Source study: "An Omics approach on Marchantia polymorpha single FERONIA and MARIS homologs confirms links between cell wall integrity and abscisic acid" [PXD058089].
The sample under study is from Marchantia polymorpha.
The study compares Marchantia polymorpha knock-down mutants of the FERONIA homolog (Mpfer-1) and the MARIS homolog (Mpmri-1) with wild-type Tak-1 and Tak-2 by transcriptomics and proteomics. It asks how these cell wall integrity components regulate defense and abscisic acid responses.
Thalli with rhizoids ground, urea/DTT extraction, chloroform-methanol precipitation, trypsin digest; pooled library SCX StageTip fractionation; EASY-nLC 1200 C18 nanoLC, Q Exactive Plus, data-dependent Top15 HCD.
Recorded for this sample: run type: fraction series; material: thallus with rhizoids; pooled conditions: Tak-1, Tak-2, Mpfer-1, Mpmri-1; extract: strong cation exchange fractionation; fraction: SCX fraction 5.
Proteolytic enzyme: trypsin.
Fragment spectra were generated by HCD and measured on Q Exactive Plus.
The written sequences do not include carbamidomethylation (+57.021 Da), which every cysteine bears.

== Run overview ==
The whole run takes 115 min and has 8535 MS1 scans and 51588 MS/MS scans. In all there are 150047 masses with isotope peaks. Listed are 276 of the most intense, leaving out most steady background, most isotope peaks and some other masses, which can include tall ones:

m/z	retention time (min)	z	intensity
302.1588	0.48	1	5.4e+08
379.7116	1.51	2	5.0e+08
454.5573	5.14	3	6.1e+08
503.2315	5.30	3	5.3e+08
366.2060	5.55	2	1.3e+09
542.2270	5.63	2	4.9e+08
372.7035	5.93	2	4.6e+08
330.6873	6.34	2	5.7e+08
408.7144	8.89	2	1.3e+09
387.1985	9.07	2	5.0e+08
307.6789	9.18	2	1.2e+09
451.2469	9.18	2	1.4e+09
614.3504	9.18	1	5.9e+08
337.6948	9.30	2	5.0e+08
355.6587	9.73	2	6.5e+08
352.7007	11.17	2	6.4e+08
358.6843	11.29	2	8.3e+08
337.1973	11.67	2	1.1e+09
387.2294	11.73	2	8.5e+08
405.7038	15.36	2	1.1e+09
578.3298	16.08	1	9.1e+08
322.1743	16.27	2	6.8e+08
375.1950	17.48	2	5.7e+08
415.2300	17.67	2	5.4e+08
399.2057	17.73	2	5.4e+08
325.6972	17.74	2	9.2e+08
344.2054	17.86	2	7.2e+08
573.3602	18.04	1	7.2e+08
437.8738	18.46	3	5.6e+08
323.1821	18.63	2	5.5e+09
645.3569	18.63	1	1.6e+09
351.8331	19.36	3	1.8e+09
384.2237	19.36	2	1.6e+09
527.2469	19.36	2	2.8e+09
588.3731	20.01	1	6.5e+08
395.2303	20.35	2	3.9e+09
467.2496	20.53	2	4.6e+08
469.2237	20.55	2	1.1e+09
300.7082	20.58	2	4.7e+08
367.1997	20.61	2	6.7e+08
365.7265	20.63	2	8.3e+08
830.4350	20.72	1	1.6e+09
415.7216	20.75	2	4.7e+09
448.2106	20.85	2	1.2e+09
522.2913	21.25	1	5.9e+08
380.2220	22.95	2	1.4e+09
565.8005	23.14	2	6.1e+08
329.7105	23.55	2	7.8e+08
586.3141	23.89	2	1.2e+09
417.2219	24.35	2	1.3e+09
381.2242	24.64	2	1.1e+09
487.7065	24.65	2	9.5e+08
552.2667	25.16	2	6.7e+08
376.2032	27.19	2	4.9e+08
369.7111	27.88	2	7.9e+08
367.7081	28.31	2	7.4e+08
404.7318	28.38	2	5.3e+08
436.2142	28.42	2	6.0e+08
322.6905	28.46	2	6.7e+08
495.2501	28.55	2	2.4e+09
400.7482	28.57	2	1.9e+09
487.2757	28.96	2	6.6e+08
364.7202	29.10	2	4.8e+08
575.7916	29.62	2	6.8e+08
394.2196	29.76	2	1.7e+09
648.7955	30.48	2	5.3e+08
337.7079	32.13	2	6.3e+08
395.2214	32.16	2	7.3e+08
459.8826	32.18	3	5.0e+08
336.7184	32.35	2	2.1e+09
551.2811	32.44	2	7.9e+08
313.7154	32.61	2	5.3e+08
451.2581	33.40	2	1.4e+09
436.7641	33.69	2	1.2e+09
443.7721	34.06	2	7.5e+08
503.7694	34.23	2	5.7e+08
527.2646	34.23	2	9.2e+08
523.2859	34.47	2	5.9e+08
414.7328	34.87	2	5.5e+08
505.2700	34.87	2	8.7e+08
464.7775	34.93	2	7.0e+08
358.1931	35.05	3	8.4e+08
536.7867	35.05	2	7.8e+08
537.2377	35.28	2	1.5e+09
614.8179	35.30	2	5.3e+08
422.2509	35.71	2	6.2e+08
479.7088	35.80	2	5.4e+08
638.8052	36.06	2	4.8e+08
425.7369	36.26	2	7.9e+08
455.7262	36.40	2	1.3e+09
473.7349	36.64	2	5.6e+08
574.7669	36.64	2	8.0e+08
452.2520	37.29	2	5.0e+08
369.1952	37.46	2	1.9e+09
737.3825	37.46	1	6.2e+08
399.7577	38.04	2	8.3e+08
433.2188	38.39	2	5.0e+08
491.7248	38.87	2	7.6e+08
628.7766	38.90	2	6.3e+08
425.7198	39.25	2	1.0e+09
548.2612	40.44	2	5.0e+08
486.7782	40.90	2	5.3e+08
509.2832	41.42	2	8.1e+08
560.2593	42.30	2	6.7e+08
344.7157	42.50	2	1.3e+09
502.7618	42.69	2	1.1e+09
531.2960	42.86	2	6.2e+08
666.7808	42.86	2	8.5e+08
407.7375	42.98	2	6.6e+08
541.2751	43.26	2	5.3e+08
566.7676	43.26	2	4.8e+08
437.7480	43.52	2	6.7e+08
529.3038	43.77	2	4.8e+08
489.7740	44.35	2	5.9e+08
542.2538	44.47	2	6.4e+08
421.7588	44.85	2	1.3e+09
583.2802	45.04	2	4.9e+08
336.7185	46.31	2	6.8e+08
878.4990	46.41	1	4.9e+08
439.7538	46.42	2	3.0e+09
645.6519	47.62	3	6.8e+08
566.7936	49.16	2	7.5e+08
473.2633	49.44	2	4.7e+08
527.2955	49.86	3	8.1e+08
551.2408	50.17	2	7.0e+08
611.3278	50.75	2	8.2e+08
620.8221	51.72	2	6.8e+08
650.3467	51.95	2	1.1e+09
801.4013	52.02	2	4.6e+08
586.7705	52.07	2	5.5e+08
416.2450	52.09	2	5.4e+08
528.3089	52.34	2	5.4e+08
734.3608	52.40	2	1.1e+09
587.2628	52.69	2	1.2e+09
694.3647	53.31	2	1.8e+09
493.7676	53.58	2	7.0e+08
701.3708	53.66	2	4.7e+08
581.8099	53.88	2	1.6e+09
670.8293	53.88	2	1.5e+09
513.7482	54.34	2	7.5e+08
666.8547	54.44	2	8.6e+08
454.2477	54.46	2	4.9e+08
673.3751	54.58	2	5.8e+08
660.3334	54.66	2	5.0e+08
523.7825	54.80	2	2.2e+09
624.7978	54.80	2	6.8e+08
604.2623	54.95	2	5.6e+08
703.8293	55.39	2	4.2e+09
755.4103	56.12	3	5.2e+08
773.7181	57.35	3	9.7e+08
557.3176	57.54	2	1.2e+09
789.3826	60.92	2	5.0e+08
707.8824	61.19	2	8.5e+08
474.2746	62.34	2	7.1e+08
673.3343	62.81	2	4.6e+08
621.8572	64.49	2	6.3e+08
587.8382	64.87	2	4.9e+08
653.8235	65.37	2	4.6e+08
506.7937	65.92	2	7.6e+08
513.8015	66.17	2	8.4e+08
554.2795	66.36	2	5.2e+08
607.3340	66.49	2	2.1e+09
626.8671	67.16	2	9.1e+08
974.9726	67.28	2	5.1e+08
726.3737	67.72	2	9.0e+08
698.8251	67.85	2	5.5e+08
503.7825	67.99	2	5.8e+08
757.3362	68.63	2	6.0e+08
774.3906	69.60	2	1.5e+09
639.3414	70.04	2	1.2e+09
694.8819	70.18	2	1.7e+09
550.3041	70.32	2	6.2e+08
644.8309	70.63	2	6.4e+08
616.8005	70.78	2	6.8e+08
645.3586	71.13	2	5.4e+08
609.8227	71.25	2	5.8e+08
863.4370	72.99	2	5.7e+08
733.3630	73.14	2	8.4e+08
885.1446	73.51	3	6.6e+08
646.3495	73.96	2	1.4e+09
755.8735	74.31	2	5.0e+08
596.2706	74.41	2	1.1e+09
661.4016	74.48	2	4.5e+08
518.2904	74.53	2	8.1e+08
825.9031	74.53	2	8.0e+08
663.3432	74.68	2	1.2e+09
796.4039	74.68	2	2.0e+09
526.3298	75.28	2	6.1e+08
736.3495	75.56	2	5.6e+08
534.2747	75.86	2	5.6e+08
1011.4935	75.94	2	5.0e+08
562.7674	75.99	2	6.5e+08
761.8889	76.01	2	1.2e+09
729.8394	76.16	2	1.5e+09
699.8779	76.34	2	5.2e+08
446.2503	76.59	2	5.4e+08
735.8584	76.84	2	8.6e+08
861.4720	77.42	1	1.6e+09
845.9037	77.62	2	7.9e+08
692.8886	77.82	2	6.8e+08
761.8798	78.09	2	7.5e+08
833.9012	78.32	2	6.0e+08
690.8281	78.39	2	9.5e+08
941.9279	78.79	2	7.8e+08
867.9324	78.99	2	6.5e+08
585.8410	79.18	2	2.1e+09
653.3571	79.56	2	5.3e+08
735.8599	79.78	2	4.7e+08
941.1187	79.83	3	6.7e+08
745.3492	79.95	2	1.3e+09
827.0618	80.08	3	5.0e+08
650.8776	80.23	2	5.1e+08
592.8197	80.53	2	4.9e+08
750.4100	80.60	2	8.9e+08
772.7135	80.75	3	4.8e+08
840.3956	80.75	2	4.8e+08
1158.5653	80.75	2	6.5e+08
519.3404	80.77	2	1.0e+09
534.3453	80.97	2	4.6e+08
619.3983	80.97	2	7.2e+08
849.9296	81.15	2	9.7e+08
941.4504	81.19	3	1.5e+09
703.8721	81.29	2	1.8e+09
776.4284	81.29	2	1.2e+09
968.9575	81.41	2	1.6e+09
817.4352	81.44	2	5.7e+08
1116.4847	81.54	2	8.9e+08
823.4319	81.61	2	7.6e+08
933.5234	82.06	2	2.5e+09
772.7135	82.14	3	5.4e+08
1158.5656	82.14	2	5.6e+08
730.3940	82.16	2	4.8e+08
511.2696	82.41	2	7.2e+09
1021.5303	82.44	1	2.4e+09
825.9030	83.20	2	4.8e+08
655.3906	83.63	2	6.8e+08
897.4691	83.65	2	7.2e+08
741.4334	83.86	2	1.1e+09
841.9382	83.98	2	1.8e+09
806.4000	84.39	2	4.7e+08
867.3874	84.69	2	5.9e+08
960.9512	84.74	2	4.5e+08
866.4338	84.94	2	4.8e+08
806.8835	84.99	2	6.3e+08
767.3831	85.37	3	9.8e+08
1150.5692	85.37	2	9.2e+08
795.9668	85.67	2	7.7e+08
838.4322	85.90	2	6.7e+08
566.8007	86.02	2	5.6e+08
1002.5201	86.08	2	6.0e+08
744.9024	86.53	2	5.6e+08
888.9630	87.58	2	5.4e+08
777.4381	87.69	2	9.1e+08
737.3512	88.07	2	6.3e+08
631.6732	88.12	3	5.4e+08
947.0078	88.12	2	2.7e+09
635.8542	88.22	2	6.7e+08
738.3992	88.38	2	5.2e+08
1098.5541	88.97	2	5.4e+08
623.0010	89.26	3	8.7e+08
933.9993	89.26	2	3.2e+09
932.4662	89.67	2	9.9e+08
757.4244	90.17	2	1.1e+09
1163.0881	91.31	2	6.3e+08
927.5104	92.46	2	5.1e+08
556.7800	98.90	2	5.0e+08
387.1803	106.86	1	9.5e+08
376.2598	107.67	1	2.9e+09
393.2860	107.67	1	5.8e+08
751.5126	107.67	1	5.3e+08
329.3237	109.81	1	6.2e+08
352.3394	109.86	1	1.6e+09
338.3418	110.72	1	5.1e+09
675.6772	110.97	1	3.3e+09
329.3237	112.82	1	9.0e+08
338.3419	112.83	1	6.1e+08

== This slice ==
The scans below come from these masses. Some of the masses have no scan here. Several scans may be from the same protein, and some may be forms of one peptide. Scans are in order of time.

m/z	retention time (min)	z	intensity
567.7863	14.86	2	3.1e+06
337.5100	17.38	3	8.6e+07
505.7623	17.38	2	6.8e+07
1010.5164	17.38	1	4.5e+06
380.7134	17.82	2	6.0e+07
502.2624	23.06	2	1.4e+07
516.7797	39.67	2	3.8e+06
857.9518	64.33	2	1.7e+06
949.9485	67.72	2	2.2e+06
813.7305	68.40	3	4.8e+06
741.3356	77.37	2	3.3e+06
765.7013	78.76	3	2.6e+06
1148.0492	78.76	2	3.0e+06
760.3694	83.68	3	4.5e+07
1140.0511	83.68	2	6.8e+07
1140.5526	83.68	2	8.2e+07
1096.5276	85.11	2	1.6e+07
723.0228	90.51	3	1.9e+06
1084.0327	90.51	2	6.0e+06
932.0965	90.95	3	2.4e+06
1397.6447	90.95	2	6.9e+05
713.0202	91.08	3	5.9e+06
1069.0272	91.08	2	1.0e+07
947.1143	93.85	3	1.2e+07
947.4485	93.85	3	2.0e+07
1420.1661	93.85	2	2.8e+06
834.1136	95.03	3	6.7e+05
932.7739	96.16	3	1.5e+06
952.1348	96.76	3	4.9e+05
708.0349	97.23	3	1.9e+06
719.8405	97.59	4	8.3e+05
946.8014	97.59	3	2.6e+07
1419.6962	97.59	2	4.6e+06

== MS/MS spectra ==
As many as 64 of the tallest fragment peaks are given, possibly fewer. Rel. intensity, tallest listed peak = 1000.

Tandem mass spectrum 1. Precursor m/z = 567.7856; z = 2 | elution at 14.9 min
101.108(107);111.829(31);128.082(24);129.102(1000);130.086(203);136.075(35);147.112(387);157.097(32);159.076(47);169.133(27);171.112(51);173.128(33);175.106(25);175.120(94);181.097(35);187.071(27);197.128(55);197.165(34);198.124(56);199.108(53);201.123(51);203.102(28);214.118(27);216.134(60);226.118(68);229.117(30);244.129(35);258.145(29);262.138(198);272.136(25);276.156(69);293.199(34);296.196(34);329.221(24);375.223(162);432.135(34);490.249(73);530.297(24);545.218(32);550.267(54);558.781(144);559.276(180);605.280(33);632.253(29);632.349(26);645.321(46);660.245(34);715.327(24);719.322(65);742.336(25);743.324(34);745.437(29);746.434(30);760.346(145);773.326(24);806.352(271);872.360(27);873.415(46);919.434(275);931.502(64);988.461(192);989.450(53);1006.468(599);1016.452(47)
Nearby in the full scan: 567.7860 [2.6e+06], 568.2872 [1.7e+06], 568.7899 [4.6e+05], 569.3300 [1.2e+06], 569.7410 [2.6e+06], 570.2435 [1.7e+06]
Plausible peptides:
#1 KSLSNDDLDK: almost certain, 99%
Labelled peaks:
101.108  a1
129.102  y1-H2O
130.086  y1-NH3
147.112  y1
173.128  SL-CO internal
198.124  b2-H2O
199.108  b2-NH3
201.123  SL internal
216.134  b2
229.117  DL internal
244.129  y2-H2O
262.138  y2
329.221  b3
375.223  y3
432.135  SNDD internal
490.249  y4
530.297  b5
558.781  prec-H2O 2+
559.276  prec-NH3 2+
605.280  y5
645.321  b6
719.322  y6
742.336  b7-H2O
743.324  b7-NH3
760.346  b7
806.352  y7
919.434  y8
988.461  b9
989.450  y9-NH3
1006.468  y9

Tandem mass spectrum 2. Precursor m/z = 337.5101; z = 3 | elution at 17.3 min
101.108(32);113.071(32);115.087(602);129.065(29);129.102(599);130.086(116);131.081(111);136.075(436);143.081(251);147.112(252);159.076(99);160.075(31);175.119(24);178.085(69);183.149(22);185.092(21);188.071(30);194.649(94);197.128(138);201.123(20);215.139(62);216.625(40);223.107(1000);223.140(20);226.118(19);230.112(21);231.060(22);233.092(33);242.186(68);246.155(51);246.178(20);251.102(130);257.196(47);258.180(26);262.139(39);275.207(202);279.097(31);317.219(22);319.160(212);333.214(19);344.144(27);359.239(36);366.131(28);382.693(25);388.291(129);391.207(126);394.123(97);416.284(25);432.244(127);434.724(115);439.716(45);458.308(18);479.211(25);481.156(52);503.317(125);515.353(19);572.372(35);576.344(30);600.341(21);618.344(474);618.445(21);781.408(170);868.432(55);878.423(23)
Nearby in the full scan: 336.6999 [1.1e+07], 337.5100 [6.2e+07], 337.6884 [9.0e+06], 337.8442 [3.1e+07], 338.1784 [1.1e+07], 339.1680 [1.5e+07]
Plausible peptides:
#1 AASYDDIKK: almost certain, 99%
Labelled peaks:
101.108  immonium K
115.087  a2
129.102  y1-H2O
130.086  y1-NH3
131.081  AS-CO internal
136.075  immonium Y
143.081  b2
147.112  y1
159.076  AS internal
194.649  y3 2+
223.107  SY-CO internal
230.112  b3
231.060  DD internal
233.092  SY-H2O internal
242.186  IK internal
251.102  SY internal
257.196  y2-H2O
258.180  y2-NH3
275.207  y2
279.097  YD internal
344.144  DDI internal
366.131  SYD internal
382.693  y6-NH3 2+
388.291  y3
391.207  y6 2+
394.123  YDD internal
434.724  y7 2+
481.156  SYDD internal
503.317  y4
618.344  y5
781.408  y6
868.432  y7

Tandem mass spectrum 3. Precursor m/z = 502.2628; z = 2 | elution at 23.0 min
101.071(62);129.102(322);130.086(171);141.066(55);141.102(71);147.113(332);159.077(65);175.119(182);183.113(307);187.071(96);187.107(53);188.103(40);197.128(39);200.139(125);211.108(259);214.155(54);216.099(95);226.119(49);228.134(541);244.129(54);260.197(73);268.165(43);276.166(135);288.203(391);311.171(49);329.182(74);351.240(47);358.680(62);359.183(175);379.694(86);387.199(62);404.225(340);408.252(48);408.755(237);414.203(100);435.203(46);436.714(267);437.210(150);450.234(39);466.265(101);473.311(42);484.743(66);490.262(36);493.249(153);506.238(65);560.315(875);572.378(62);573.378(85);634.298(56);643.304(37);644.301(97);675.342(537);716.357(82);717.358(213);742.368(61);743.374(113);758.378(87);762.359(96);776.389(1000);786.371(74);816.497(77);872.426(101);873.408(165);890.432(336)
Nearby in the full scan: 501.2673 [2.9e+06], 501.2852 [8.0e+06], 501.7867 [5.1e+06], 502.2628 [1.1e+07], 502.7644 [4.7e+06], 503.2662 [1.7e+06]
Plausible peptides:
#1 LNTDGVQTR: almost certain, 99%
Labelled peaks:
101.071  immonium Q
175.119  y1
188.103  NT-CO internal
200.139  a2
211.108  b2-NH3
216.099  NT internal
228.134  b2
276.166  y2
311.171  b3-H2O
329.182  b3
379.694  y7-H2O 2+
387.199  y3-NH3
404.225  y3
436.714  y8-H2O 2+
437.210  y8-NH3 2+
560.315  y5
675.342  y6
758.378  y7-H2O
776.389  y7
872.426  y8-H2O
873.408  y8-NH3
890.432  y8
Probable co-eluting peptide: ADDKVNVLK (2+), giving y1 147.113, b2 187.071, y2 260.197, y4 473.311, y5 572.378, b6 643.304, b7 742.368

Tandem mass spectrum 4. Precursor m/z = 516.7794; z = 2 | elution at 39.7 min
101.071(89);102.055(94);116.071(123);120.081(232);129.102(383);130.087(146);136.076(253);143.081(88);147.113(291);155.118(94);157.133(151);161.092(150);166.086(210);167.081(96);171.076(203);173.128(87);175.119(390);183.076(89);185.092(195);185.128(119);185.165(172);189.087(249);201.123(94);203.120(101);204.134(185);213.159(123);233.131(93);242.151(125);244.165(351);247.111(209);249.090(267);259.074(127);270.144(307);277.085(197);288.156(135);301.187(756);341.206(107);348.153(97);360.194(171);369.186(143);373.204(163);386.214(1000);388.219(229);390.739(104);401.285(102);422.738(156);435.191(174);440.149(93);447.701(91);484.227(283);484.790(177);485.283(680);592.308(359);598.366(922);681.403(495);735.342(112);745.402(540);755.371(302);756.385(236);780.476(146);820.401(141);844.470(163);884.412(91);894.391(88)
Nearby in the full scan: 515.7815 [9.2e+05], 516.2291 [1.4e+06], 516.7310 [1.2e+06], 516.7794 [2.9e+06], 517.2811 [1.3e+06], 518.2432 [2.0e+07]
Plausible peptides:
#1 STVM(ox)IVPNR: almost certain, 99%
Labelled peaks:
161.092  a2
171.076  b2-H2O
175.119  y1
189.087  b2
270.144  b3-H2O
288.156  b3
341.206  y6-CH4SO 2+
360.194  VM(ox)I internal
369.186  y3-NH3
373.204  y6 2+
386.214  y3
390.739  y7-CH4SO 2+
422.738  y7 2+
435.191  b4
485.283  y4
598.366  y5
681.403  y6-CH4SO
745.402  y6
780.476  y7-CH4SO
844.470  y7

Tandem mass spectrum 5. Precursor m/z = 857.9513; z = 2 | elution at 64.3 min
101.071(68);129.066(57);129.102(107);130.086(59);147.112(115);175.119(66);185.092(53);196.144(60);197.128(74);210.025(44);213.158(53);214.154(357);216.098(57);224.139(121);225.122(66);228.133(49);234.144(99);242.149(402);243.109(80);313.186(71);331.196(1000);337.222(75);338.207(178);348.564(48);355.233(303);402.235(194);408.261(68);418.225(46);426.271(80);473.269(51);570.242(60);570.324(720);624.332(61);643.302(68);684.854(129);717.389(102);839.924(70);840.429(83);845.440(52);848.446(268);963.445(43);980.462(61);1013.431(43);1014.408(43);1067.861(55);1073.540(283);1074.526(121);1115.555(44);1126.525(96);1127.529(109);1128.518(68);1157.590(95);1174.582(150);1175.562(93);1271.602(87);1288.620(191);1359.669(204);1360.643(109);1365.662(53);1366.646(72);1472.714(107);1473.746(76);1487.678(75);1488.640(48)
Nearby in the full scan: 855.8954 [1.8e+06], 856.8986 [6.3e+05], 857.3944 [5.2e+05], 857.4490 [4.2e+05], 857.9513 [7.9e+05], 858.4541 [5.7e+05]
Plausible peptides: no reliable match

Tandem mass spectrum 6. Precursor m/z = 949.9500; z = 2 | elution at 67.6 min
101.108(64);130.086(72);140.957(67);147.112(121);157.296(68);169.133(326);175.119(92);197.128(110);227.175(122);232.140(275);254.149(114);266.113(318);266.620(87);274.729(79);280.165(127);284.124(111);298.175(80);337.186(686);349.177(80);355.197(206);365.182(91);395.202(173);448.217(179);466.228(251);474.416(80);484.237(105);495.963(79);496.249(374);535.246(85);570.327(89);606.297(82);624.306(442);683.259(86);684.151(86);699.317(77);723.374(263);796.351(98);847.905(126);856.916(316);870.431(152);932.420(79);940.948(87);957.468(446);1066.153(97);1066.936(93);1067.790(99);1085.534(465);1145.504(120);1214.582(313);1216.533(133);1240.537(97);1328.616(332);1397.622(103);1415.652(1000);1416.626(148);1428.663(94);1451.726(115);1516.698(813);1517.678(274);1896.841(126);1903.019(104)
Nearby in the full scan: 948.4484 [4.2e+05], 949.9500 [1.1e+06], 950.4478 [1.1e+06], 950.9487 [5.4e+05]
Plausible peptides:
#1 EGPVTSNEQSFVQTYGR: almost certain, 99%
Labelled peaks:
169.133  PV-CO internal
175.119  y1
197.128  PV internal
232.140  y2
254.149  GPV internal
266.113  b3-H2O
280.165  PVT-H2O internal
284.124  b3
298.175  PVT internal
355.197  GPVT internal
365.182  b4-H2O
395.202  y3
466.228  b5-H2O
484.237  b5
496.249  y4
606.297  y5-H2O
624.306  y5
699.317  y12-H2O 2+
723.374  y6
796.351  b8-H2O
847.905  y15-H2O 2+
856.916  y15 2+
870.431  y7
940.948  prec-H2O 2+
957.468  y8
1085.534  y9
1214.582  y10
1328.616  y11
1397.622  y12-H2O
1415.652  y12
1516.698  y13

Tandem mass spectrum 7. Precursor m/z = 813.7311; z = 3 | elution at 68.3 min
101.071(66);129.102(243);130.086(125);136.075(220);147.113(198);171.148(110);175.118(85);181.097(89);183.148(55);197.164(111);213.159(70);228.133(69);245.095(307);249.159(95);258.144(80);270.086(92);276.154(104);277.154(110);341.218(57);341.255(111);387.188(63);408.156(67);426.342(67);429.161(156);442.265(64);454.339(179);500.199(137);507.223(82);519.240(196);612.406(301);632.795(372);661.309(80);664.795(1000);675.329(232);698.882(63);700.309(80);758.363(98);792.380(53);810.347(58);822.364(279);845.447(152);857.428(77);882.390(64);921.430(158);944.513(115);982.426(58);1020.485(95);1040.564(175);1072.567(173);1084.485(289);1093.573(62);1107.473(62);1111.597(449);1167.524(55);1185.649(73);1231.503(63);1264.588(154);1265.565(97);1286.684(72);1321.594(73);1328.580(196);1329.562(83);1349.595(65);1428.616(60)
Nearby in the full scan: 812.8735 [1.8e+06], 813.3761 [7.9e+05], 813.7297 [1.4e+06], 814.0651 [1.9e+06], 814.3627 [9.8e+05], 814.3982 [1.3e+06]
Plausible peptides:
#1 KVIISAPSEDAPM(ox)YVM(ox)GVNEEK: almost certain, 99%
Labelled peaks:
129.102  y1-H2O
130.086  y1-NH3
136.075  immonium Y
147.113  y1
213.159  VI internal
245.095  PM(ox) internal
258.144  y2-H2O
276.154  y2
341.255  b3
387.188  y3-H2O
408.156  PM(ox)Y internal
426.342  a4
429.161  PSED internal
454.339  b4
500.199  PSEDA internal
507.223  PM(ox)YV internal
519.240  y4
612.406  b6
632.795  y11-CH4SO 2+
664.795  y11 2+
675.329  y6
700.309  y12 2+
758.363  y7-CH4SO
822.364  y7
857.428  y8-CH4SO
921.430  y8
1040.564  b10
1084.485  y9
1093.573  b11-H2O
1111.597  b11
1264.588  y11-CH4SO
1328.580  y11

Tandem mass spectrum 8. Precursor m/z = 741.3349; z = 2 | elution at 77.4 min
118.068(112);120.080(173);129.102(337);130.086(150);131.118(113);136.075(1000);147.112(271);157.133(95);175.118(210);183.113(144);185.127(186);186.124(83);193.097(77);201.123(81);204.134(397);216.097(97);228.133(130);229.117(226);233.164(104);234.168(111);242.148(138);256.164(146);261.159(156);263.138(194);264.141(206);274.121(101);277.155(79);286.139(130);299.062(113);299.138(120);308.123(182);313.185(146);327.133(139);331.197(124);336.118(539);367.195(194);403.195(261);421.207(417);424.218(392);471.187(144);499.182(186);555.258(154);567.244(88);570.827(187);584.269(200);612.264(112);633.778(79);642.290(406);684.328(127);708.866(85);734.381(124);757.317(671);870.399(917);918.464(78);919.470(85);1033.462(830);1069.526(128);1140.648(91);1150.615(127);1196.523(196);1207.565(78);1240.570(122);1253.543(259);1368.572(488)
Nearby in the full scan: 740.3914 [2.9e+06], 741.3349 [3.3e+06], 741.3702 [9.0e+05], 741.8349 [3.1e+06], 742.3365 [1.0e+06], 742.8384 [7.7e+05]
Plausible peptides:
#1 LN(deam)GYYLDSMGYGK: almost certain, 99%
Labelled peaks:
129.102  y1-H2O
130.086  y1-NH3
136.075  immonium Y
147.112  y1
186.124  y2-H2O
201.123  a2
204.134  y2
229.117  b2
277.155  YL internal
286.139  b3
299.138  YY-CO internal
327.133  YY internal
336.118  N(deam)GY internal
367.195  y3
424.218  y4
499.182  N(deam)GYY internal
555.258  y5
584.269  a5
612.264  b5
642.290  y6
757.317  y7
870.399  y8
1033.462  y9
1196.523  y10
1253.543  y11
1368.572  y12

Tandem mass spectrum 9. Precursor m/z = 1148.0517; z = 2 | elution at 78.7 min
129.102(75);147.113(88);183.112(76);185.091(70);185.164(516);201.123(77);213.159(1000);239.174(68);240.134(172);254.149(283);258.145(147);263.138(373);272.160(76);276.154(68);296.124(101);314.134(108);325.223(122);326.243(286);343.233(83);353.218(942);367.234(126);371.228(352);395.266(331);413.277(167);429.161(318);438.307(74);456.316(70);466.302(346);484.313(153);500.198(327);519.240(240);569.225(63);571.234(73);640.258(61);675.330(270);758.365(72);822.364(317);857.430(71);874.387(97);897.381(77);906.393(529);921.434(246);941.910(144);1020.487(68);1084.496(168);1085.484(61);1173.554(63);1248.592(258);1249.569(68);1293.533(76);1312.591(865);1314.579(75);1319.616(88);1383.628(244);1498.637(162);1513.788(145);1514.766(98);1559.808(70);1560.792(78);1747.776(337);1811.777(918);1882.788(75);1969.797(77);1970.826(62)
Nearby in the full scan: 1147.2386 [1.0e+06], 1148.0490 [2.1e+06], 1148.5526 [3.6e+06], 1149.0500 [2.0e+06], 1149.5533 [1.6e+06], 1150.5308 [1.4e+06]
Compared with scan 7, this peptide measures about 144.08 Da lighter. Recurring here: scan 7's y1, y2, y4, y6, y7, y8 and y9.
Plausible peptides:
#1 VIISAPSEDAPMYVM(ox)GVNEEK: almost certain, 99%
Labelled peaks:
129.102  y1-H2O
147.113  y1
183.112  IS-H2O internal
185.091  PS internal
185.164  a2
201.123  IS internal
213.159  b2
254.149  ISA-H2O internal
258.145  y2-H2O
263.138  YV internal
272.160  ISA internal
276.154  y2
296.124  PSE-H2O internal
314.134  PSE internal
326.243  b3
395.266  b4-H2O
413.277  b4
429.161  PSED internal
456.316  a5
466.302  b5-H2O
484.313  b5
500.198  PSEDA internal
519.240  y4
675.330  y6
758.365  y7-CH4SO
822.364  y7
857.430  y8-CH4SO
897.381  y16-H2O 2+
906.393  y16 2+
921.434  y8
941.910  y17 2+
1084.496  y9
1248.592  y11-CH4SO
1312.591  y11
1383.628  y12
1498.637  y13
1747.776  y16-CH4SO
1811.777  y16

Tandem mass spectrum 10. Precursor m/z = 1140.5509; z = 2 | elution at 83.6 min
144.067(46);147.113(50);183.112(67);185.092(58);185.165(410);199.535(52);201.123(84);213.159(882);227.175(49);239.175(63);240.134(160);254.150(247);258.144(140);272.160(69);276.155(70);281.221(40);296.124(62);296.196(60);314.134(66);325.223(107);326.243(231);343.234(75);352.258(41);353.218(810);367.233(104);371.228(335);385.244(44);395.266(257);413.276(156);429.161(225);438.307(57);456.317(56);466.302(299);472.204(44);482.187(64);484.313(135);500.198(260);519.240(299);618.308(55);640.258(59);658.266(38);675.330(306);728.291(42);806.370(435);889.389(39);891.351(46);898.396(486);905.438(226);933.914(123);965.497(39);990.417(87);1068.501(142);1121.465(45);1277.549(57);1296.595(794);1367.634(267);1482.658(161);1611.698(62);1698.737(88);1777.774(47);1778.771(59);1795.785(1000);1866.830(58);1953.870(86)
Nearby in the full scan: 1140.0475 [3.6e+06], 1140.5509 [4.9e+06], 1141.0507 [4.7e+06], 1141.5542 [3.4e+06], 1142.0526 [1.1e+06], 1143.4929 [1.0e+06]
Plausible peptides:
#1 VIISAPSEDAPMYVMGVNEEK at M+1: almost certain, 99%
Labelled peaks:
147.113  y1
183.112  IS-H2O internal
185.092  PS internal
185.165  a2
201.123  IS internal
213.159  b2
227.175  II internal
254.150  ISA-H2O internal
258.144  y2-H2O
272.160  ISA internal
276.155  y2
296.124  PSE-H2O internal
314.134  PSE internal
326.243  b3
385.244  IISA internal
395.266  b4-H2O
413.276  b4
429.161  PSED internal
456.317  a5
466.302  b5-H2O
472.204  VNEE internal
484.313  b5
500.198  PSEDA internal
519.240  y4
618.308  y5
675.330  y6
806.370  y7
889.389  y16-H2O 2+
898.396  y16 2+
905.438  y8
933.914  y17 2+
965.497  b10-H2O
1068.501  y9
1296.595  y11
1367.634  y12
1482.658  y13
1611.698  y14
1698.737  y15
1777.774  y16-H2O
1778.771  y16-NH3
1795.785  y16
1866.830  y17
1953.870  y18

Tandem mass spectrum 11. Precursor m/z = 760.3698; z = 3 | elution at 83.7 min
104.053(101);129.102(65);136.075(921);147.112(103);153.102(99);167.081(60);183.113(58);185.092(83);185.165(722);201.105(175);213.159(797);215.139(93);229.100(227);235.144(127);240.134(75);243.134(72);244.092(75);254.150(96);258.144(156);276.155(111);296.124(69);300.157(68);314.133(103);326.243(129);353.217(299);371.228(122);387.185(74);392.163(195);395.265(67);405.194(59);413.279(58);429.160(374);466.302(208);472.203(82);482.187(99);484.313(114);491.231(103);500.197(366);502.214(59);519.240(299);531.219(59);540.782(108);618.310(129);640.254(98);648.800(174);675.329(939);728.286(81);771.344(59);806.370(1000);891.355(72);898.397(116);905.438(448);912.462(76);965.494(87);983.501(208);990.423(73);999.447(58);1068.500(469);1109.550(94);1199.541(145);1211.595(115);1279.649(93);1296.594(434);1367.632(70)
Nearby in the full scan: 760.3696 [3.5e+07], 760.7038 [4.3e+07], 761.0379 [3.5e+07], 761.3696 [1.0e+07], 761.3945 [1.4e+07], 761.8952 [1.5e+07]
Against scan 9, this peptide measures about 16.00 Da lighter. Recurring here: that scan's b2, b3, b4, b5, y1, y2, y4 and y6. Moved by the same mass: scan 9's y7 to 806.370, y8 to 905.438, y9 to 1068.500, y11 to 1296.594, y12 to 1367.632.
Plausible peptides:
#1 VIISAPSEDAPMYVMGVNEEK: almost certain, 99%
Labelled peaks:
104.053  immonium M
129.102  y1-H2O
136.075  immonium Y
147.112  y1
167.081  PS-H2O internal
185.092  PS internal
185.165  a2
201.105  PM-CO internal
213.159  b2
229.100  PM internal
244.092  NE internal
258.144  y2-H2O
276.155  y2
296.124  PSE-H2O internal
314.133  PSE internal
326.243  b3
387.185  y3-H2O
392.163  PMY internal
395.265  b4-H2O
405.194  y3
413.279  b4
429.160  PSED internal
466.302  b5-H2O
472.203  VNEE internal
484.313  b5
491.231  PMYV internal
500.197  PSEDA internal
502.214  y4-NH3
519.240  y4
618.310  y5
648.800  y11 2+
675.329  y6
806.370  y7
898.397  y16 2+
905.438  y8
912.462  b9
965.494  b10-H2O
983.501  b10
1068.500  y9
1199.541  y10
1211.595  b12
1296.594  y11
1367.632  y12

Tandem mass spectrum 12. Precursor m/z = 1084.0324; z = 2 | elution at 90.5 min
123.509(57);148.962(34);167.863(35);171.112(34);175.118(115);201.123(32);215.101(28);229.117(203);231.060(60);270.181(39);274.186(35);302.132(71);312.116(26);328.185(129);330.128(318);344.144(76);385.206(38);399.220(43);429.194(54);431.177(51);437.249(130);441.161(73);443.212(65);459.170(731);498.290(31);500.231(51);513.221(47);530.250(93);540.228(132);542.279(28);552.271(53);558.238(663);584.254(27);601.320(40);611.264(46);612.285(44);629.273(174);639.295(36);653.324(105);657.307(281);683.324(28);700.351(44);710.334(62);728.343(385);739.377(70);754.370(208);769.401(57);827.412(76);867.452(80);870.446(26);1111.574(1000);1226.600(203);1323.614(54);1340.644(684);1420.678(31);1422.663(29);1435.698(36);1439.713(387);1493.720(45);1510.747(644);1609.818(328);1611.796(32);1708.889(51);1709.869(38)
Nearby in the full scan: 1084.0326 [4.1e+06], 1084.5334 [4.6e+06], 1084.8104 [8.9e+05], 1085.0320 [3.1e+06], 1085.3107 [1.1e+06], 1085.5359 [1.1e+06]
Plausible peptides:
#1 DDVEVVAVNDPFLTTDYVR: almost certain, 99%
Labelled peaks:
171.112  VA internal
175.118  y1
201.123  VE-CO internal
215.101  DV internal
229.117  VE internal
231.060  b2
270.181  VVA internal
274.186  y2
302.132  a3
312.116  b3-H2O
328.185  VEV internal
330.128  b3
344.144  DVE internal
399.220  EVVA internal
431.177  a4
437.249  y3
441.161  b4-H2O
443.212  DVEV internal
459.170  b4
540.228  b5-H2O
552.271  y4
558.238  b5
639.295  b6-H2O
653.324  y5
657.307  b6
700.351  a7
710.334  b7-H2O
728.343  b7
754.370  y6
827.412  b8
867.452  y7
1111.574  y9
1226.600  y10
1323.614  y11-NH3
1340.644  y11
1439.713  y12
1493.720  y13-NH3
1510.747  y13
1609.818  y14
1708.889  y15

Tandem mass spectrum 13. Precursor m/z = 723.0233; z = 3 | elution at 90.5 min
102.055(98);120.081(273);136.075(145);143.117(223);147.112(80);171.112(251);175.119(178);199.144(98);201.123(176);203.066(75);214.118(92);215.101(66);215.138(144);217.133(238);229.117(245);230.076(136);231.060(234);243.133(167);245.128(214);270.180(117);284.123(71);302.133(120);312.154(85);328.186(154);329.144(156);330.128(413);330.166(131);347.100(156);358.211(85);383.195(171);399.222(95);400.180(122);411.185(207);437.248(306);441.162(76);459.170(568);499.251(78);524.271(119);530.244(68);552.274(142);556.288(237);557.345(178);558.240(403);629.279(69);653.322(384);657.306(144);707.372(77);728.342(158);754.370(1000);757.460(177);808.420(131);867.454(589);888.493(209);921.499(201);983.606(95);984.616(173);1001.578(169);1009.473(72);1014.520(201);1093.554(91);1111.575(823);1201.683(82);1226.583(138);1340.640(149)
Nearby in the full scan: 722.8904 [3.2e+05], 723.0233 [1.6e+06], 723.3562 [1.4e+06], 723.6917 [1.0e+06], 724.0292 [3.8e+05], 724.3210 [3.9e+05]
Same neutral mass as scan 12, in a different charge state and at about the same time. Shared peaks include that scan's y1, y3, y4, y5, y6, y7, y9 and y11.
Plausible peptides:
#1 DDVEVVAVNDPFLTTDYVR: almost certain, 99%
Labelled peaks:
102.055  immonium E
120.081  immonium F
136.075  immonium Y
143.117  VA-CO internal
171.112  VA internal
175.119  y1
199.144  VV internal
201.123  VE-CO internal
203.066  a2
214.118  VN internal
215.101  DV internal
215.138  LT internal
217.133  PF-CO internal
229.117  VE internal
230.076  ND internal
231.060  b2
245.128  PF internal
270.180  VVA internal
302.133  a3
328.186  VEV internal
329.144  VND internal
330.128  b3
358.211  PFL internal
399.222  EVVA internal
400.180  AVND internal
437.248  y3
441.162  b4-H2O
459.170  b4
499.251  y8-NH3 2+
530.244  a5
552.274  y4
556.288  y9 2+
558.240  b5
653.322  y5
657.306  b6
728.342  b7
754.370  y6
867.454  y7
1014.520  y8
1093.554  y9-H2O
1111.575  y9
1340.640  y11

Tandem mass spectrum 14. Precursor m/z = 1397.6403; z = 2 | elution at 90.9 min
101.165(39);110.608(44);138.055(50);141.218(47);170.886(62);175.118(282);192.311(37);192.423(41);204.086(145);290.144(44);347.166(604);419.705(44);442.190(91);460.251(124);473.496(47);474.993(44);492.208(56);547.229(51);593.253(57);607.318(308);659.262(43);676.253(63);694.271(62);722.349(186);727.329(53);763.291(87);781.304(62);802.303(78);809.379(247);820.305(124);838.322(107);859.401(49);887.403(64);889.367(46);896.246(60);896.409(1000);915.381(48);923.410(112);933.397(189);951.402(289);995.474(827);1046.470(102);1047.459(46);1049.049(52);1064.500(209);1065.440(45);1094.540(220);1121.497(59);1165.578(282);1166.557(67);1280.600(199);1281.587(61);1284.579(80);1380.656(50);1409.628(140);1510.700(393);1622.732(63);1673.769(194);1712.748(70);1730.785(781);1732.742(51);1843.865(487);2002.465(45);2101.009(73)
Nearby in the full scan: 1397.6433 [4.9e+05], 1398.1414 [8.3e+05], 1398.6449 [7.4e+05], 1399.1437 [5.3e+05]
Plausible peptides:
#1 AASETSM(ox)SGILGYTEDAVVSSDFIGDR: almost certain, 99%
Labelled peaks:
175.118  y1
290.144  y2
347.166  y3
442.190  b5-H2O
460.251  y4
547.229  b6
607.318  y5
676.253  b7-H2O
694.271  b7
722.349  y6
763.291  b8-H2O
781.304  b8
809.379  y7
820.305  b9-H2O
838.322  b9
887.403  b10-CH4SO
896.409  y8
923.410  a10
933.397  b10-H2O
951.402  b10
995.474  y9
1046.470  b11-H2O
1064.500  b11
1094.540  y10
1121.497  b12
1165.578  y11
1280.600  y12
1284.579  b13
1409.628  y13
1510.700  y14
1673.769  y15
1712.748  y16-H2O
1730.785  y16
1843.865  y17
2101.009  y20

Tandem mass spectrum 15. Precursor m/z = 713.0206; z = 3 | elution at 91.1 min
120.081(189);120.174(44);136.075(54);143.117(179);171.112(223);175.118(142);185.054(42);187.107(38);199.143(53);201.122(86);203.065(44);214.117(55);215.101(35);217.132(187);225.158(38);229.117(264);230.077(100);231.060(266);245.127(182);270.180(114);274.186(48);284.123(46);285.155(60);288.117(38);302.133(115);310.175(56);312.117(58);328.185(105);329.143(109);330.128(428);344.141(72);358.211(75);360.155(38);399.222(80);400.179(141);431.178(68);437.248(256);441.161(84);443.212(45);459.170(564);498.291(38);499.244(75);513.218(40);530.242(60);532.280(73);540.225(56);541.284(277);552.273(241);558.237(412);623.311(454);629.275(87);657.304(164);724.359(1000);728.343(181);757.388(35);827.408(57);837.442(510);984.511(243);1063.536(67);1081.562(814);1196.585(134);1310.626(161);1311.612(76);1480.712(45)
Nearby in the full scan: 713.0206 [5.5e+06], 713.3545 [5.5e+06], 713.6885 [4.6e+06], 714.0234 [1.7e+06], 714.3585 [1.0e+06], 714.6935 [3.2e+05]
Plausible peptides:
#1 DDVEVVAVNDPFLTADYVR: almost certain, 99%
Labelled peaks:
120.081  immonium F
136.075  immonium Y
143.117  VA-CO internal
171.112  VA internal
175.118  y1
187.107  DV-CO internal
199.143  VV internal
201.122  VE-CO internal
203.065  a2
214.117  VN internal
215.101  DV internal
217.132  PF-CO internal
229.117  VE internal
230.077  ND internal
231.060  b2
245.127  PF internal
270.180  VVA internal
274.186  y2
285.155  AVN internal
288.117  TAD internal
302.133  a3
310.175  VEV-H2O internal
312.117  b3-H2O
328.185  VEV internal
329.143  VND internal
330.128  b3
344.141  DVE internal
358.211  PFL internal
360.155  DPF internal
399.222  EVVA internal
400.179  AVND internal
431.178  a4
437.248  y3
441.161  b4-H2O
443.212  DVEV internal
459.170  b4
530.242  a5
532.280  y9-H2O 2+
540.225  b5-H2O
541.284  y9 2+
552.273  y4
558.237  b5
623.311  y5
657.304  b6
724.359  y6
728.343  b7
827.408  b8
837.442  y7
984.511  y8
1081.562  y9
1196.585  y10
1310.626  y11

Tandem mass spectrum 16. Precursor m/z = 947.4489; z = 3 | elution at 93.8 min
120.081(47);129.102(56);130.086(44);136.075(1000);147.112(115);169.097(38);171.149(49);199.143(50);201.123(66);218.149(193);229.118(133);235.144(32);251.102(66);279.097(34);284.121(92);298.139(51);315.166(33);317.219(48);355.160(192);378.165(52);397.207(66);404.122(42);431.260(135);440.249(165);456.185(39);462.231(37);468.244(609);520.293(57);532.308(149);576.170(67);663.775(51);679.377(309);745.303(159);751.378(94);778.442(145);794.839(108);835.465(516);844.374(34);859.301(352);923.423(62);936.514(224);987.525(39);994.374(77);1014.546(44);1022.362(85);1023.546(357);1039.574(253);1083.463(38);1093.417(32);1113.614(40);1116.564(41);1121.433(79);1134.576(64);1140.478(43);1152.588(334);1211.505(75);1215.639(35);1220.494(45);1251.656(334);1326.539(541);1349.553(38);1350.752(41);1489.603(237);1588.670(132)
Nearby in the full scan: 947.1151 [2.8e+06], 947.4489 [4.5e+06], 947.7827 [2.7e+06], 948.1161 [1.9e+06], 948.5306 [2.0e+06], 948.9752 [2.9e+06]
Plausible peptides:
#1 APADIPWGDCGADYVVESTGVFTNVAK at M+1: almost certain, 98%
Labelled peaks:
120.081  immonium F
129.102  y1-H2O
130.086  y1-NH3
136.075  immonium Y
147.112  y1
169.097  b2
171.149  VV-CO internal
199.143  VV internal
201.123  y2-NH3
218.149  y2
229.118  DI internal
251.102  DY-CO internal
279.097  DY internal
284.121  PAD internal
315.166  TNV internal
317.219  y3
355.160  b4
378.165  DYV internal
397.207  PADI internal
404.122  DCGA internal
431.260  y4
440.249  a5
456.185  PWGD internal
462.231  VFTN internal
468.244  b5
532.308  y5
679.377  y6
751.378  b7
778.442  y7
835.465  y8
923.423  b9
936.514  y9
1023.546  y10
1083.463  b10
1134.576  y11-H2O
1140.478  b11
1152.588  y11
1211.505  b12
1251.656  y12
1326.539  b13
1489.603  b14
1588.670  b15

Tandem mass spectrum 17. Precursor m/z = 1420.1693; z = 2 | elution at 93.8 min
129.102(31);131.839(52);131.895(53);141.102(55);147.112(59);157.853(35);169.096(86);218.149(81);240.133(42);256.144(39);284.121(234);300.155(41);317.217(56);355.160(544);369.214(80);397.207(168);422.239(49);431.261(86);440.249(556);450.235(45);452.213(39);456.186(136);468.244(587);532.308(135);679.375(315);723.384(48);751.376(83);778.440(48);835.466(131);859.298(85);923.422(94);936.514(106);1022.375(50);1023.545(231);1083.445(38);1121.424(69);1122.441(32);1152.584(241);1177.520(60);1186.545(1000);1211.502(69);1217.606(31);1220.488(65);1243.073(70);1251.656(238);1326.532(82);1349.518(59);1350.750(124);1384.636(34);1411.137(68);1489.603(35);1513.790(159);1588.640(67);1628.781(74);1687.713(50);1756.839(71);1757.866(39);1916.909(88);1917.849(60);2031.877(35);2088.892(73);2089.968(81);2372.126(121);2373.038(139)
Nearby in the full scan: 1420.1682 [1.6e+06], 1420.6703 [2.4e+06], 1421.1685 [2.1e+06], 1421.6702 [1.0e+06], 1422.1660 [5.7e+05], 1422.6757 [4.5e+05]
Plausible peptides:
#1 APADIPWGDCGADYVVESTGVFTNVAK: almost certain, 99%
Labelled peaks:
129.102  y1-H2O
141.102  a2
147.112  y1
169.096  b2
218.149  y2
240.133  b3
284.121  PAD internal
300.155  ADI internal
317.217  y3
355.160  b4
397.207  PADI internal
431.261  y4
440.249  a5
450.235  b5-H2O
456.186  PWGD internal
468.244  b5
532.308  y5
679.375  y6
723.384  a7
751.376  b7
778.440  y7
835.466  y8
923.422  b9
936.514  y9
1023.545  y10
1083.445  b10
1152.584  y11
1186.545  y22 2+
1211.502  b12
1243.073  y23 2+
1251.656  y12
1326.532  b13
1384.636  y26 2+
1489.603  b14
1513.790  y14
1916.909  y18

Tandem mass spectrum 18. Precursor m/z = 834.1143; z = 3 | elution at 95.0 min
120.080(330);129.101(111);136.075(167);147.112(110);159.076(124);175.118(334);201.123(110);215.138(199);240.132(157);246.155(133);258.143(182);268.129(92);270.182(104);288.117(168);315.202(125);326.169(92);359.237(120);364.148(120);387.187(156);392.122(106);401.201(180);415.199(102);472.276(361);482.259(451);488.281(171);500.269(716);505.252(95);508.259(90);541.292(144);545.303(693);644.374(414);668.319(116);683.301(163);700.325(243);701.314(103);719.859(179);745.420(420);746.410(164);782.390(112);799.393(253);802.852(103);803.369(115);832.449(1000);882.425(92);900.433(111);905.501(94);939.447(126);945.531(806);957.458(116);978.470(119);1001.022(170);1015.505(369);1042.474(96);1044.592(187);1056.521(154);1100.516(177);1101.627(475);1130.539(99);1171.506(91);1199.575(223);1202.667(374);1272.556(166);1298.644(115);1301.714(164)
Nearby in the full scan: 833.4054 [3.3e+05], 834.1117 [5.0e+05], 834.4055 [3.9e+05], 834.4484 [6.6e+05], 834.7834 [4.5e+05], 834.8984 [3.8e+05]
Plausible peptides:
#1 LTEGVPASSNSGVVTGVLSTVGELAR: almost certain, 99%
Labelled peaks:
159.076  AS internal
175.118  y1
201.123  VT internal
215.138  b2
240.132  VTG-H2O internal
246.155  y2
258.143  VTG internal
270.182  GVL internal
288.117  TEG internal
326.169  b3-H2O
359.237  y3
387.187  TEGV internal
401.201  b4
472.276  a5
482.259  b5-H2O
488.281  y4
500.269  b5
545.303  y5
644.374  y6
745.420  y7
832.449  y8
939.447  b10-NH3
945.531  y9
1001.022  y21 2+
1044.592  y10
1100.516  b12
1101.627  y11
1199.575  b13
1202.667  y12
1298.644  b14

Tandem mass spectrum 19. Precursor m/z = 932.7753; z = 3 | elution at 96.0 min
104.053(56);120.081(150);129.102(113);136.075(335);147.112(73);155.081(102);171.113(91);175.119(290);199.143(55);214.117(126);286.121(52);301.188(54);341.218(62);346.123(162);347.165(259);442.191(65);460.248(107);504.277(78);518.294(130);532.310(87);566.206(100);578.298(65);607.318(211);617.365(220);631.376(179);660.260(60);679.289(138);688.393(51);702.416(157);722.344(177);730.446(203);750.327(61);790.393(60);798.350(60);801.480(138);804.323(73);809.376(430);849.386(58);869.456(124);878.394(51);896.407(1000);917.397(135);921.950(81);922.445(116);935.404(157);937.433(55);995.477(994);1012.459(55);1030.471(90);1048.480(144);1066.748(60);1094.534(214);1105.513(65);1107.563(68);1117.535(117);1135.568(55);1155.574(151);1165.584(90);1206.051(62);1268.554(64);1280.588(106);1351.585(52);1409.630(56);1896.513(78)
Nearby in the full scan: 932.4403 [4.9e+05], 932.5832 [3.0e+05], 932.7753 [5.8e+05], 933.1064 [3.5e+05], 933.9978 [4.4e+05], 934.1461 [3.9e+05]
Plausible peptides:
#1 AASETSM(ox)SGILGYTEDAVVSSDFIGDR at M+2: highly likely, 90%
Labelled peaks:
104.053  immonium M
120.081  immonium F
136.075  immonium Y
171.113  GI internal
175.119  y1
199.143  VV internal
341.218  GILG internal
346.123  TED internal
347.165  y3
442.191  b5-H2O
460.248  y4
607.318  y5
722.344  y6
809.376  y7
878.394  y8-H2O
896.407  y8
922.445  y17 2+
995.477  y9
1094.534  y10
1165.584  y11
1280.588  y12
1409.630  y13

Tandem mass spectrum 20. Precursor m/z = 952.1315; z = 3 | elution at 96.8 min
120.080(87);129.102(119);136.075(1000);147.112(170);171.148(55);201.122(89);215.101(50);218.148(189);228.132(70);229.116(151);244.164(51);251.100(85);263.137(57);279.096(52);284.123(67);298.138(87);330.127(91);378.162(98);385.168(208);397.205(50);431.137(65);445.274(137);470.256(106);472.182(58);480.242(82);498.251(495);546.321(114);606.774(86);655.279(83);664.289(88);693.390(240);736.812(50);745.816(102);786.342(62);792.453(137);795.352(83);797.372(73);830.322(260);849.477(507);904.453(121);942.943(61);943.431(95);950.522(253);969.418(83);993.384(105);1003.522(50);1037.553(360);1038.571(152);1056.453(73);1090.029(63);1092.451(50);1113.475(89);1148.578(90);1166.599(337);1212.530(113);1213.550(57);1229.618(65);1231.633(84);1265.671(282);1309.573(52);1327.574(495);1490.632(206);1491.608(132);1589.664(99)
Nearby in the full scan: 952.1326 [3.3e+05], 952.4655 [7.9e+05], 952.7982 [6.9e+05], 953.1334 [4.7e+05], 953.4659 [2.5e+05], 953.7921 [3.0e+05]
Plausible peptides:
#1 TPADIPW(ox)GDSGVDYVVESTGVFTNIAK: more likely than not, 70%
#2 TPADIP(ox)WGDSGVDYVVESTGVFTNIAK: less likely, 5%
Same sequence; the site is what is uncertain.
Labelled peaks, taking the likeliest candidate:
120.080  immonium F
129.102  y1-H2O
136.075  immonium Y
147.112  y1
201.122  y2-NH3
215.101  VD internal
218.148  y2
228.132  NI internal
229.116  DI internal
251.100  DY-CO internal
263.137  YV internal
279.096  DY internal
284.123  PAD internal
378.162  VDY internal
385.168  b4
397.205  PADI internal
445.274  y4
470.256  a5
472.182  PW(ox)GD internal
480.242  b5-H2O
498.251  b5
546.321  y5
693.390  y6
792.453  y7
797.372  b7
849.477  y8
950.522  y9
969.418  b9
1037.553  y10
1056.453  b10
1113.475  b11
1148.578  y11-H2O
1166.599  y11
1212.530  b12
1265.671  y12
1327.574  b13
1490.632  b14

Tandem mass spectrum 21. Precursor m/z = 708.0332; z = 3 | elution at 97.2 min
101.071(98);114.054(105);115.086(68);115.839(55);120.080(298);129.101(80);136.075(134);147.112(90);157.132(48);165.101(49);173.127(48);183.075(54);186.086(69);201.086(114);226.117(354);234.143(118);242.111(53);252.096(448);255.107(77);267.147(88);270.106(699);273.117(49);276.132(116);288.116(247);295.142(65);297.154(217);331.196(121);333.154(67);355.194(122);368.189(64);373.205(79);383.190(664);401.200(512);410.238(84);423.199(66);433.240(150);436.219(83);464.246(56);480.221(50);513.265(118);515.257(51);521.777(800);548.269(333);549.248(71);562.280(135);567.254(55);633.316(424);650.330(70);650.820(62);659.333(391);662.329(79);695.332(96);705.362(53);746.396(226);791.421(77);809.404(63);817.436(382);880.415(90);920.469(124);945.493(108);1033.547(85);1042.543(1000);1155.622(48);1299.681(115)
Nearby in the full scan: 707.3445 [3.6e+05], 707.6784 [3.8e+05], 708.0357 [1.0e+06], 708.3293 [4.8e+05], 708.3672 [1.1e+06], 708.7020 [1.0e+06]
Plausible peptides:
#1 (ac)-ASSIFFQGSIPQAIAEAQSK: almost certain, 99%
Labelled peaks:
101.071  immonium Q
114.054  b1
120.080  immonium F
129.101  y1-H2O
147.112  y1
183.075  b2-H2O
186.086  QG internal
201.086  b2
226.117  PQ internal
234.143  y2
255.107  QGS-H2O internal
267.147  FF-CO internal
270.106  b3-H2O
273.117  QGS internal
276.132  FQ internal
288.116  b3
295.142  FF internal
297.154  PQA internal
333.154  FQG internal
355.194  GSIP internal
373.205  a4
383.190  b4-H2O
401.200  b4
410.238  IPQA internal
423.199  FFQ internal
433.240  y4
464.246  y9-H2O 2+
480.221  FFQG internal
513.265  y10-NH3 2+
521.777  y10 2+
548.269  b5
562.280  y5
633.316  y6
695.332  b6
705.362  y14-H2O 2+
746.396  y7
817.436  y8
880.415  b8
945.493  y9
1042.543  y10
1155.622  y11
1299.681  y13

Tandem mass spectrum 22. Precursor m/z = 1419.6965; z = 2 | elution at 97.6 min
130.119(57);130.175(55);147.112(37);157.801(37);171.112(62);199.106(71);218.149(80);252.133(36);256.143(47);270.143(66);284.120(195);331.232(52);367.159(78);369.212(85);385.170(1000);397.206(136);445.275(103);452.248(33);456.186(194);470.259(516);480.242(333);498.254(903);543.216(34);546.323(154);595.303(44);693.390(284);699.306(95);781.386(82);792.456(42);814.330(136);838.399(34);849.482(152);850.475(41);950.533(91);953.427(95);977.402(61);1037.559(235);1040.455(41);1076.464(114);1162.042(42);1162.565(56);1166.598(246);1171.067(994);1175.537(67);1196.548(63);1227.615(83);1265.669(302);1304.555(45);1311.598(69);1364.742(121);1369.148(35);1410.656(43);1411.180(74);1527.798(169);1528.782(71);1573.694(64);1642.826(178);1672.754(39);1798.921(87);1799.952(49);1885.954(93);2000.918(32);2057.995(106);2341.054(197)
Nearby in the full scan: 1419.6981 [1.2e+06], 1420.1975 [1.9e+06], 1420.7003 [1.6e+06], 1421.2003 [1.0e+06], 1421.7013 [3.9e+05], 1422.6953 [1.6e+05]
Plausible peptides:
#1 TPADIPWGDSGVDYVVESTGVFTNIAK: almost certain, 99%
Labelled peaks:
147.112  y1
171.112  a2
199.106  b2
218.149  y2
252.133  b3-H2O
270.143  b3
284.120  PAD internal
331.232  y3
367.159  b4-H2O
385.170  b4
397.206  PADI internal
445.275  y4
456.186  PWGD internal
470.259  a5
480.242  b5-H2O
498.254  b5
543.216  PWGDS internal
546.323  y5
595.303  b6
693.390  y6
781.386  b7
792.456  y7
838.399  b8
849.482  y8
950.533  y9
953.427  b9
1037.559  y10
1040.455  b10
1162.565  y22-NH3 2+
1166.598  y11
1171.067  y22 2+
1196.548  b12
1227.615  y23 2+
1265.669  y12
1364.742  y13
1369.148  y26 2+
1411.180  prec-NH3 2+
1527.798  y14
1573.694  b15
1642.826  y15
1672.754  b16
1798.921  y17
1885.954  y18
2057.995  y20

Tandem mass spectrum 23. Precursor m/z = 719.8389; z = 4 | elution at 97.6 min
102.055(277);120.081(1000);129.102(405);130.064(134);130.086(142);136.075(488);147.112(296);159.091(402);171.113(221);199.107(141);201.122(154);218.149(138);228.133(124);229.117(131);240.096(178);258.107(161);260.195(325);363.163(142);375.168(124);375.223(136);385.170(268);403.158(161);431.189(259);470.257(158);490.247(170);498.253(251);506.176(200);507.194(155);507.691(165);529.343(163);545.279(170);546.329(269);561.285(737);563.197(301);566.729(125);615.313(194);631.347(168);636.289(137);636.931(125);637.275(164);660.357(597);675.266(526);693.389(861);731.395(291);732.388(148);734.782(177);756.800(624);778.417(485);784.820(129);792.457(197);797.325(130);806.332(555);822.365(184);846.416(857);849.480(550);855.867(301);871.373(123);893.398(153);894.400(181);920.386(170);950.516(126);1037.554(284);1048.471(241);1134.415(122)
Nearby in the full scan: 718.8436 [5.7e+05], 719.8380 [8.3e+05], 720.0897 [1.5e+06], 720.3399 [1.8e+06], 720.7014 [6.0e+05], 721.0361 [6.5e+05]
Plausible peptides:
#1 TPADIPWGDSGVDYVVESTGVFTNIAK with a calcium ion in place of two protons (+37.947 Da) (unlocalised): about even, 40%
Labelled peaks:
102.055  immonium E
120.081  immonium F
129.102  y1-H2O
130.086  y1-NH3
136.075  immonium Y
147.112  y1
159.091  immonium W
171.113  a2
199.107  b2
201.122  y2-NH3
218.149  y2
363.163  FTN internal
385.170  b4
470.257  a5
498.253  b5
693.389  y6
792.457  y7
849.480  y8
950.516  y9
1037.554  y10
1048.471  y20 2+

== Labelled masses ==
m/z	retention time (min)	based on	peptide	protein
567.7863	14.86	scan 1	KSLSNDDLDK	UBX domain-containing protein (A0AAF6BBG3)
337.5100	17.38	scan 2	AASYDDIKK	Glyceraldehyde-3-phosphate dehydrogenase (A0A176W3A2)
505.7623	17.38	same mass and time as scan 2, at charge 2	AASYDDIKK	Glyceraldehyde-3-phosphate dehydrogenase (A0A176W3A2)
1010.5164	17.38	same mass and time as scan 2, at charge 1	AASYDDIKK	Glyceraldehyde-3-phosphate dehydrogenase (A0A176W3A2)
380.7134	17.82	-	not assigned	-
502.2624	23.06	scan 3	LNTDGVQTR	Carbohydrate kinase PfkB domain-containing protein (A0A176WQ64)
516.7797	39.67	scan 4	STVM(ox)IVPNR	UBX domain-containing protein (A0AAF6BBG3)
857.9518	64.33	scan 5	not assigned	-
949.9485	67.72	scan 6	EGPVTSNEQSFVQTYGR	Serine/threonine-protein kinase TOR (A0AAF6BS20)
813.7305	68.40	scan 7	KVIISAPSEDAPM(ox)YVM(ox)GVNEEK	Glyceraldehyde-3-phosphate dehydrogenase (A0A176W3A2)
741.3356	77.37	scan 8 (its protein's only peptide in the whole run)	LN(deam)GYYLDSMGYGK	peptidylprolyl isomerase (A0A176W7B4) (rests on one peptide)
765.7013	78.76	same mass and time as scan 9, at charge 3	VIISAPSEDAPMYVM(ox)GVNEEK	Glyceraldehyde-3-phosphate dehydrogenase (A0A176W3A2)
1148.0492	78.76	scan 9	VIISAPSEDAPMYVM(ox)GVNEEK	Glyceraldehyde-3-phosphate dehydrogenase (A0A176W3A2)
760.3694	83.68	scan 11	VIISAPSEDAPMYVMGVNEEK	Glyceraldehyde-3-phosphate dehydrogenase (A0A176W3A2)
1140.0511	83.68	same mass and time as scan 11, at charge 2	VIISAPSEDAPMYVMGVNEEK	Glyceraldehyde-3-phosphate dehydrogenase (A0A176W3A2)
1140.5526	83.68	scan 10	VIISAPSEDAPMYVMGVNEEK at M+1	Glyceraldehyde-3-phosphate dehydrogenase (A0A176W3A2)
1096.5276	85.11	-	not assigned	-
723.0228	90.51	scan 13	DDVEVVAVNDPFLTTDYVR	Glyceraldehyde-3-phosphate dehydrogenase (A0A176W3A2)
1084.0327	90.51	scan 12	DDVEVVAVNDPFLTTDYVR	Glyceraldehyde-3-phosphate dehydrogenase (A0A176W3A2)
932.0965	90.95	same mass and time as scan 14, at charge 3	AASETSM(ox)SGILGYTEDAVVSSDFIGDR	Glyceraldehyde-3-phosphate dehydrogenase (A0A176W3A2)
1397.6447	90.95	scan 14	AASETSM(ox)SGILGYTEDAVVSSDFIGDR	Glyceraldehyde-3-phosphate dehydrogenase (A0A176W3A2)
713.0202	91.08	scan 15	DDVEVVAVNDPFLTADYVR	a variant or close relative of Glyceraldehyde-3-phosphate dehydrogenase (A0A176W3A2)
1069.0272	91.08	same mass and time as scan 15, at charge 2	DDVEVVAVNDPFLTADYVR	a variant or close relative of Glyceraldehyde-3-phosphate dehydrogenase (A0A176W3A2)
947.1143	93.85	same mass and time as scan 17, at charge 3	APADIPWGDCGADYVVESTGVFTNVAK	Glyceraldehyde-3-phosphate dehydrogenase (A0A176W3A2)
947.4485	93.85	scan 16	APADIPWGDCGADYVVESTGVFTNVAK at M+1	Glyceraldehyde-3-phosphate dehydrogenase (A0A176W3A2)
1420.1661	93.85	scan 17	APADIPWGDCGADYVVESTGVFTNVAK	Glyceraldehyde-3-phosphate dehydrogenase (A0A176W3A2)
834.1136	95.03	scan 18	LTEGVPASSNSGVVTGVLSTVGELAR	Serine/threonine-protein kinase TOR (A0AAF6BS20)
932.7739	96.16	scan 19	AASETSM(ox)SGILGYTEDAVVSSDFIGDR at M+2	Glyceraldehyde-3-phosphate dehydrogenase (A0A176W3A2)
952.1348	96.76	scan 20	TPADIPW(ox)GDSGVDYVVESTGVFTNIAK (uncertain)	a variant or close relative of Glyceraldehyde-3-phosphate dehydrogenase (A0A176W3A2), if the peptide is right
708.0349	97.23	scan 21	(ac)-ASSIFFQGSIPQAIAEAQSK	UBX domain-containing protein (A0AAF6BBG3)
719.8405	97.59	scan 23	TPADIPWGDSGVDYVVESTGVFTNIAK, carrying a calcium ion in place of two protons (+37.947 Da) at an undetermined site (only a guess)	a variant or close relative of Glyceraldehyde-3-phosphate dehydrogenase (A0A176W3A2), if the peptide is right
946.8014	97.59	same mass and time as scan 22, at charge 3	TPADIPWGDSGVDYVVESTGVFTNIAK	a variant or close relative of Glyceraldehyde-3-phosphate dehydrogenase (A0A176W3A2)
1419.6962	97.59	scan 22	TPADIPWGDSGVDYVVESTGVFTNIAK	a variant or close relative of Glyceraldehyde-3-phosphate dehydrogenase (A0A176W3A2)

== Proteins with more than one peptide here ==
- Scans 1, 4 and 21: 3 peptides of UBX domain-containing protein (Mp_4g19030, A0AAF6BBG3). These scans cover residues 2-21, 301-310 and 321-329 of its 475 residues.
- Scans 2, 7, 9, 10, 11, 12, 13, 14, 15, 16, 17, 19 and 22: 8 peptides of Glyceraldehyde-3-phosphate dehydrogenase (AXG93_4666s1030, A0A176W3A2) or of its close relatives. Scans 20 and 23 may belong here too.
- Scans 6 and 18: 2 peptides of Serine/threonine-protein kinase TOR (Mp_6g14650, A0AAF6BS20). These scans cover residues 650-675 and 1950-1966 of its 2440 residues.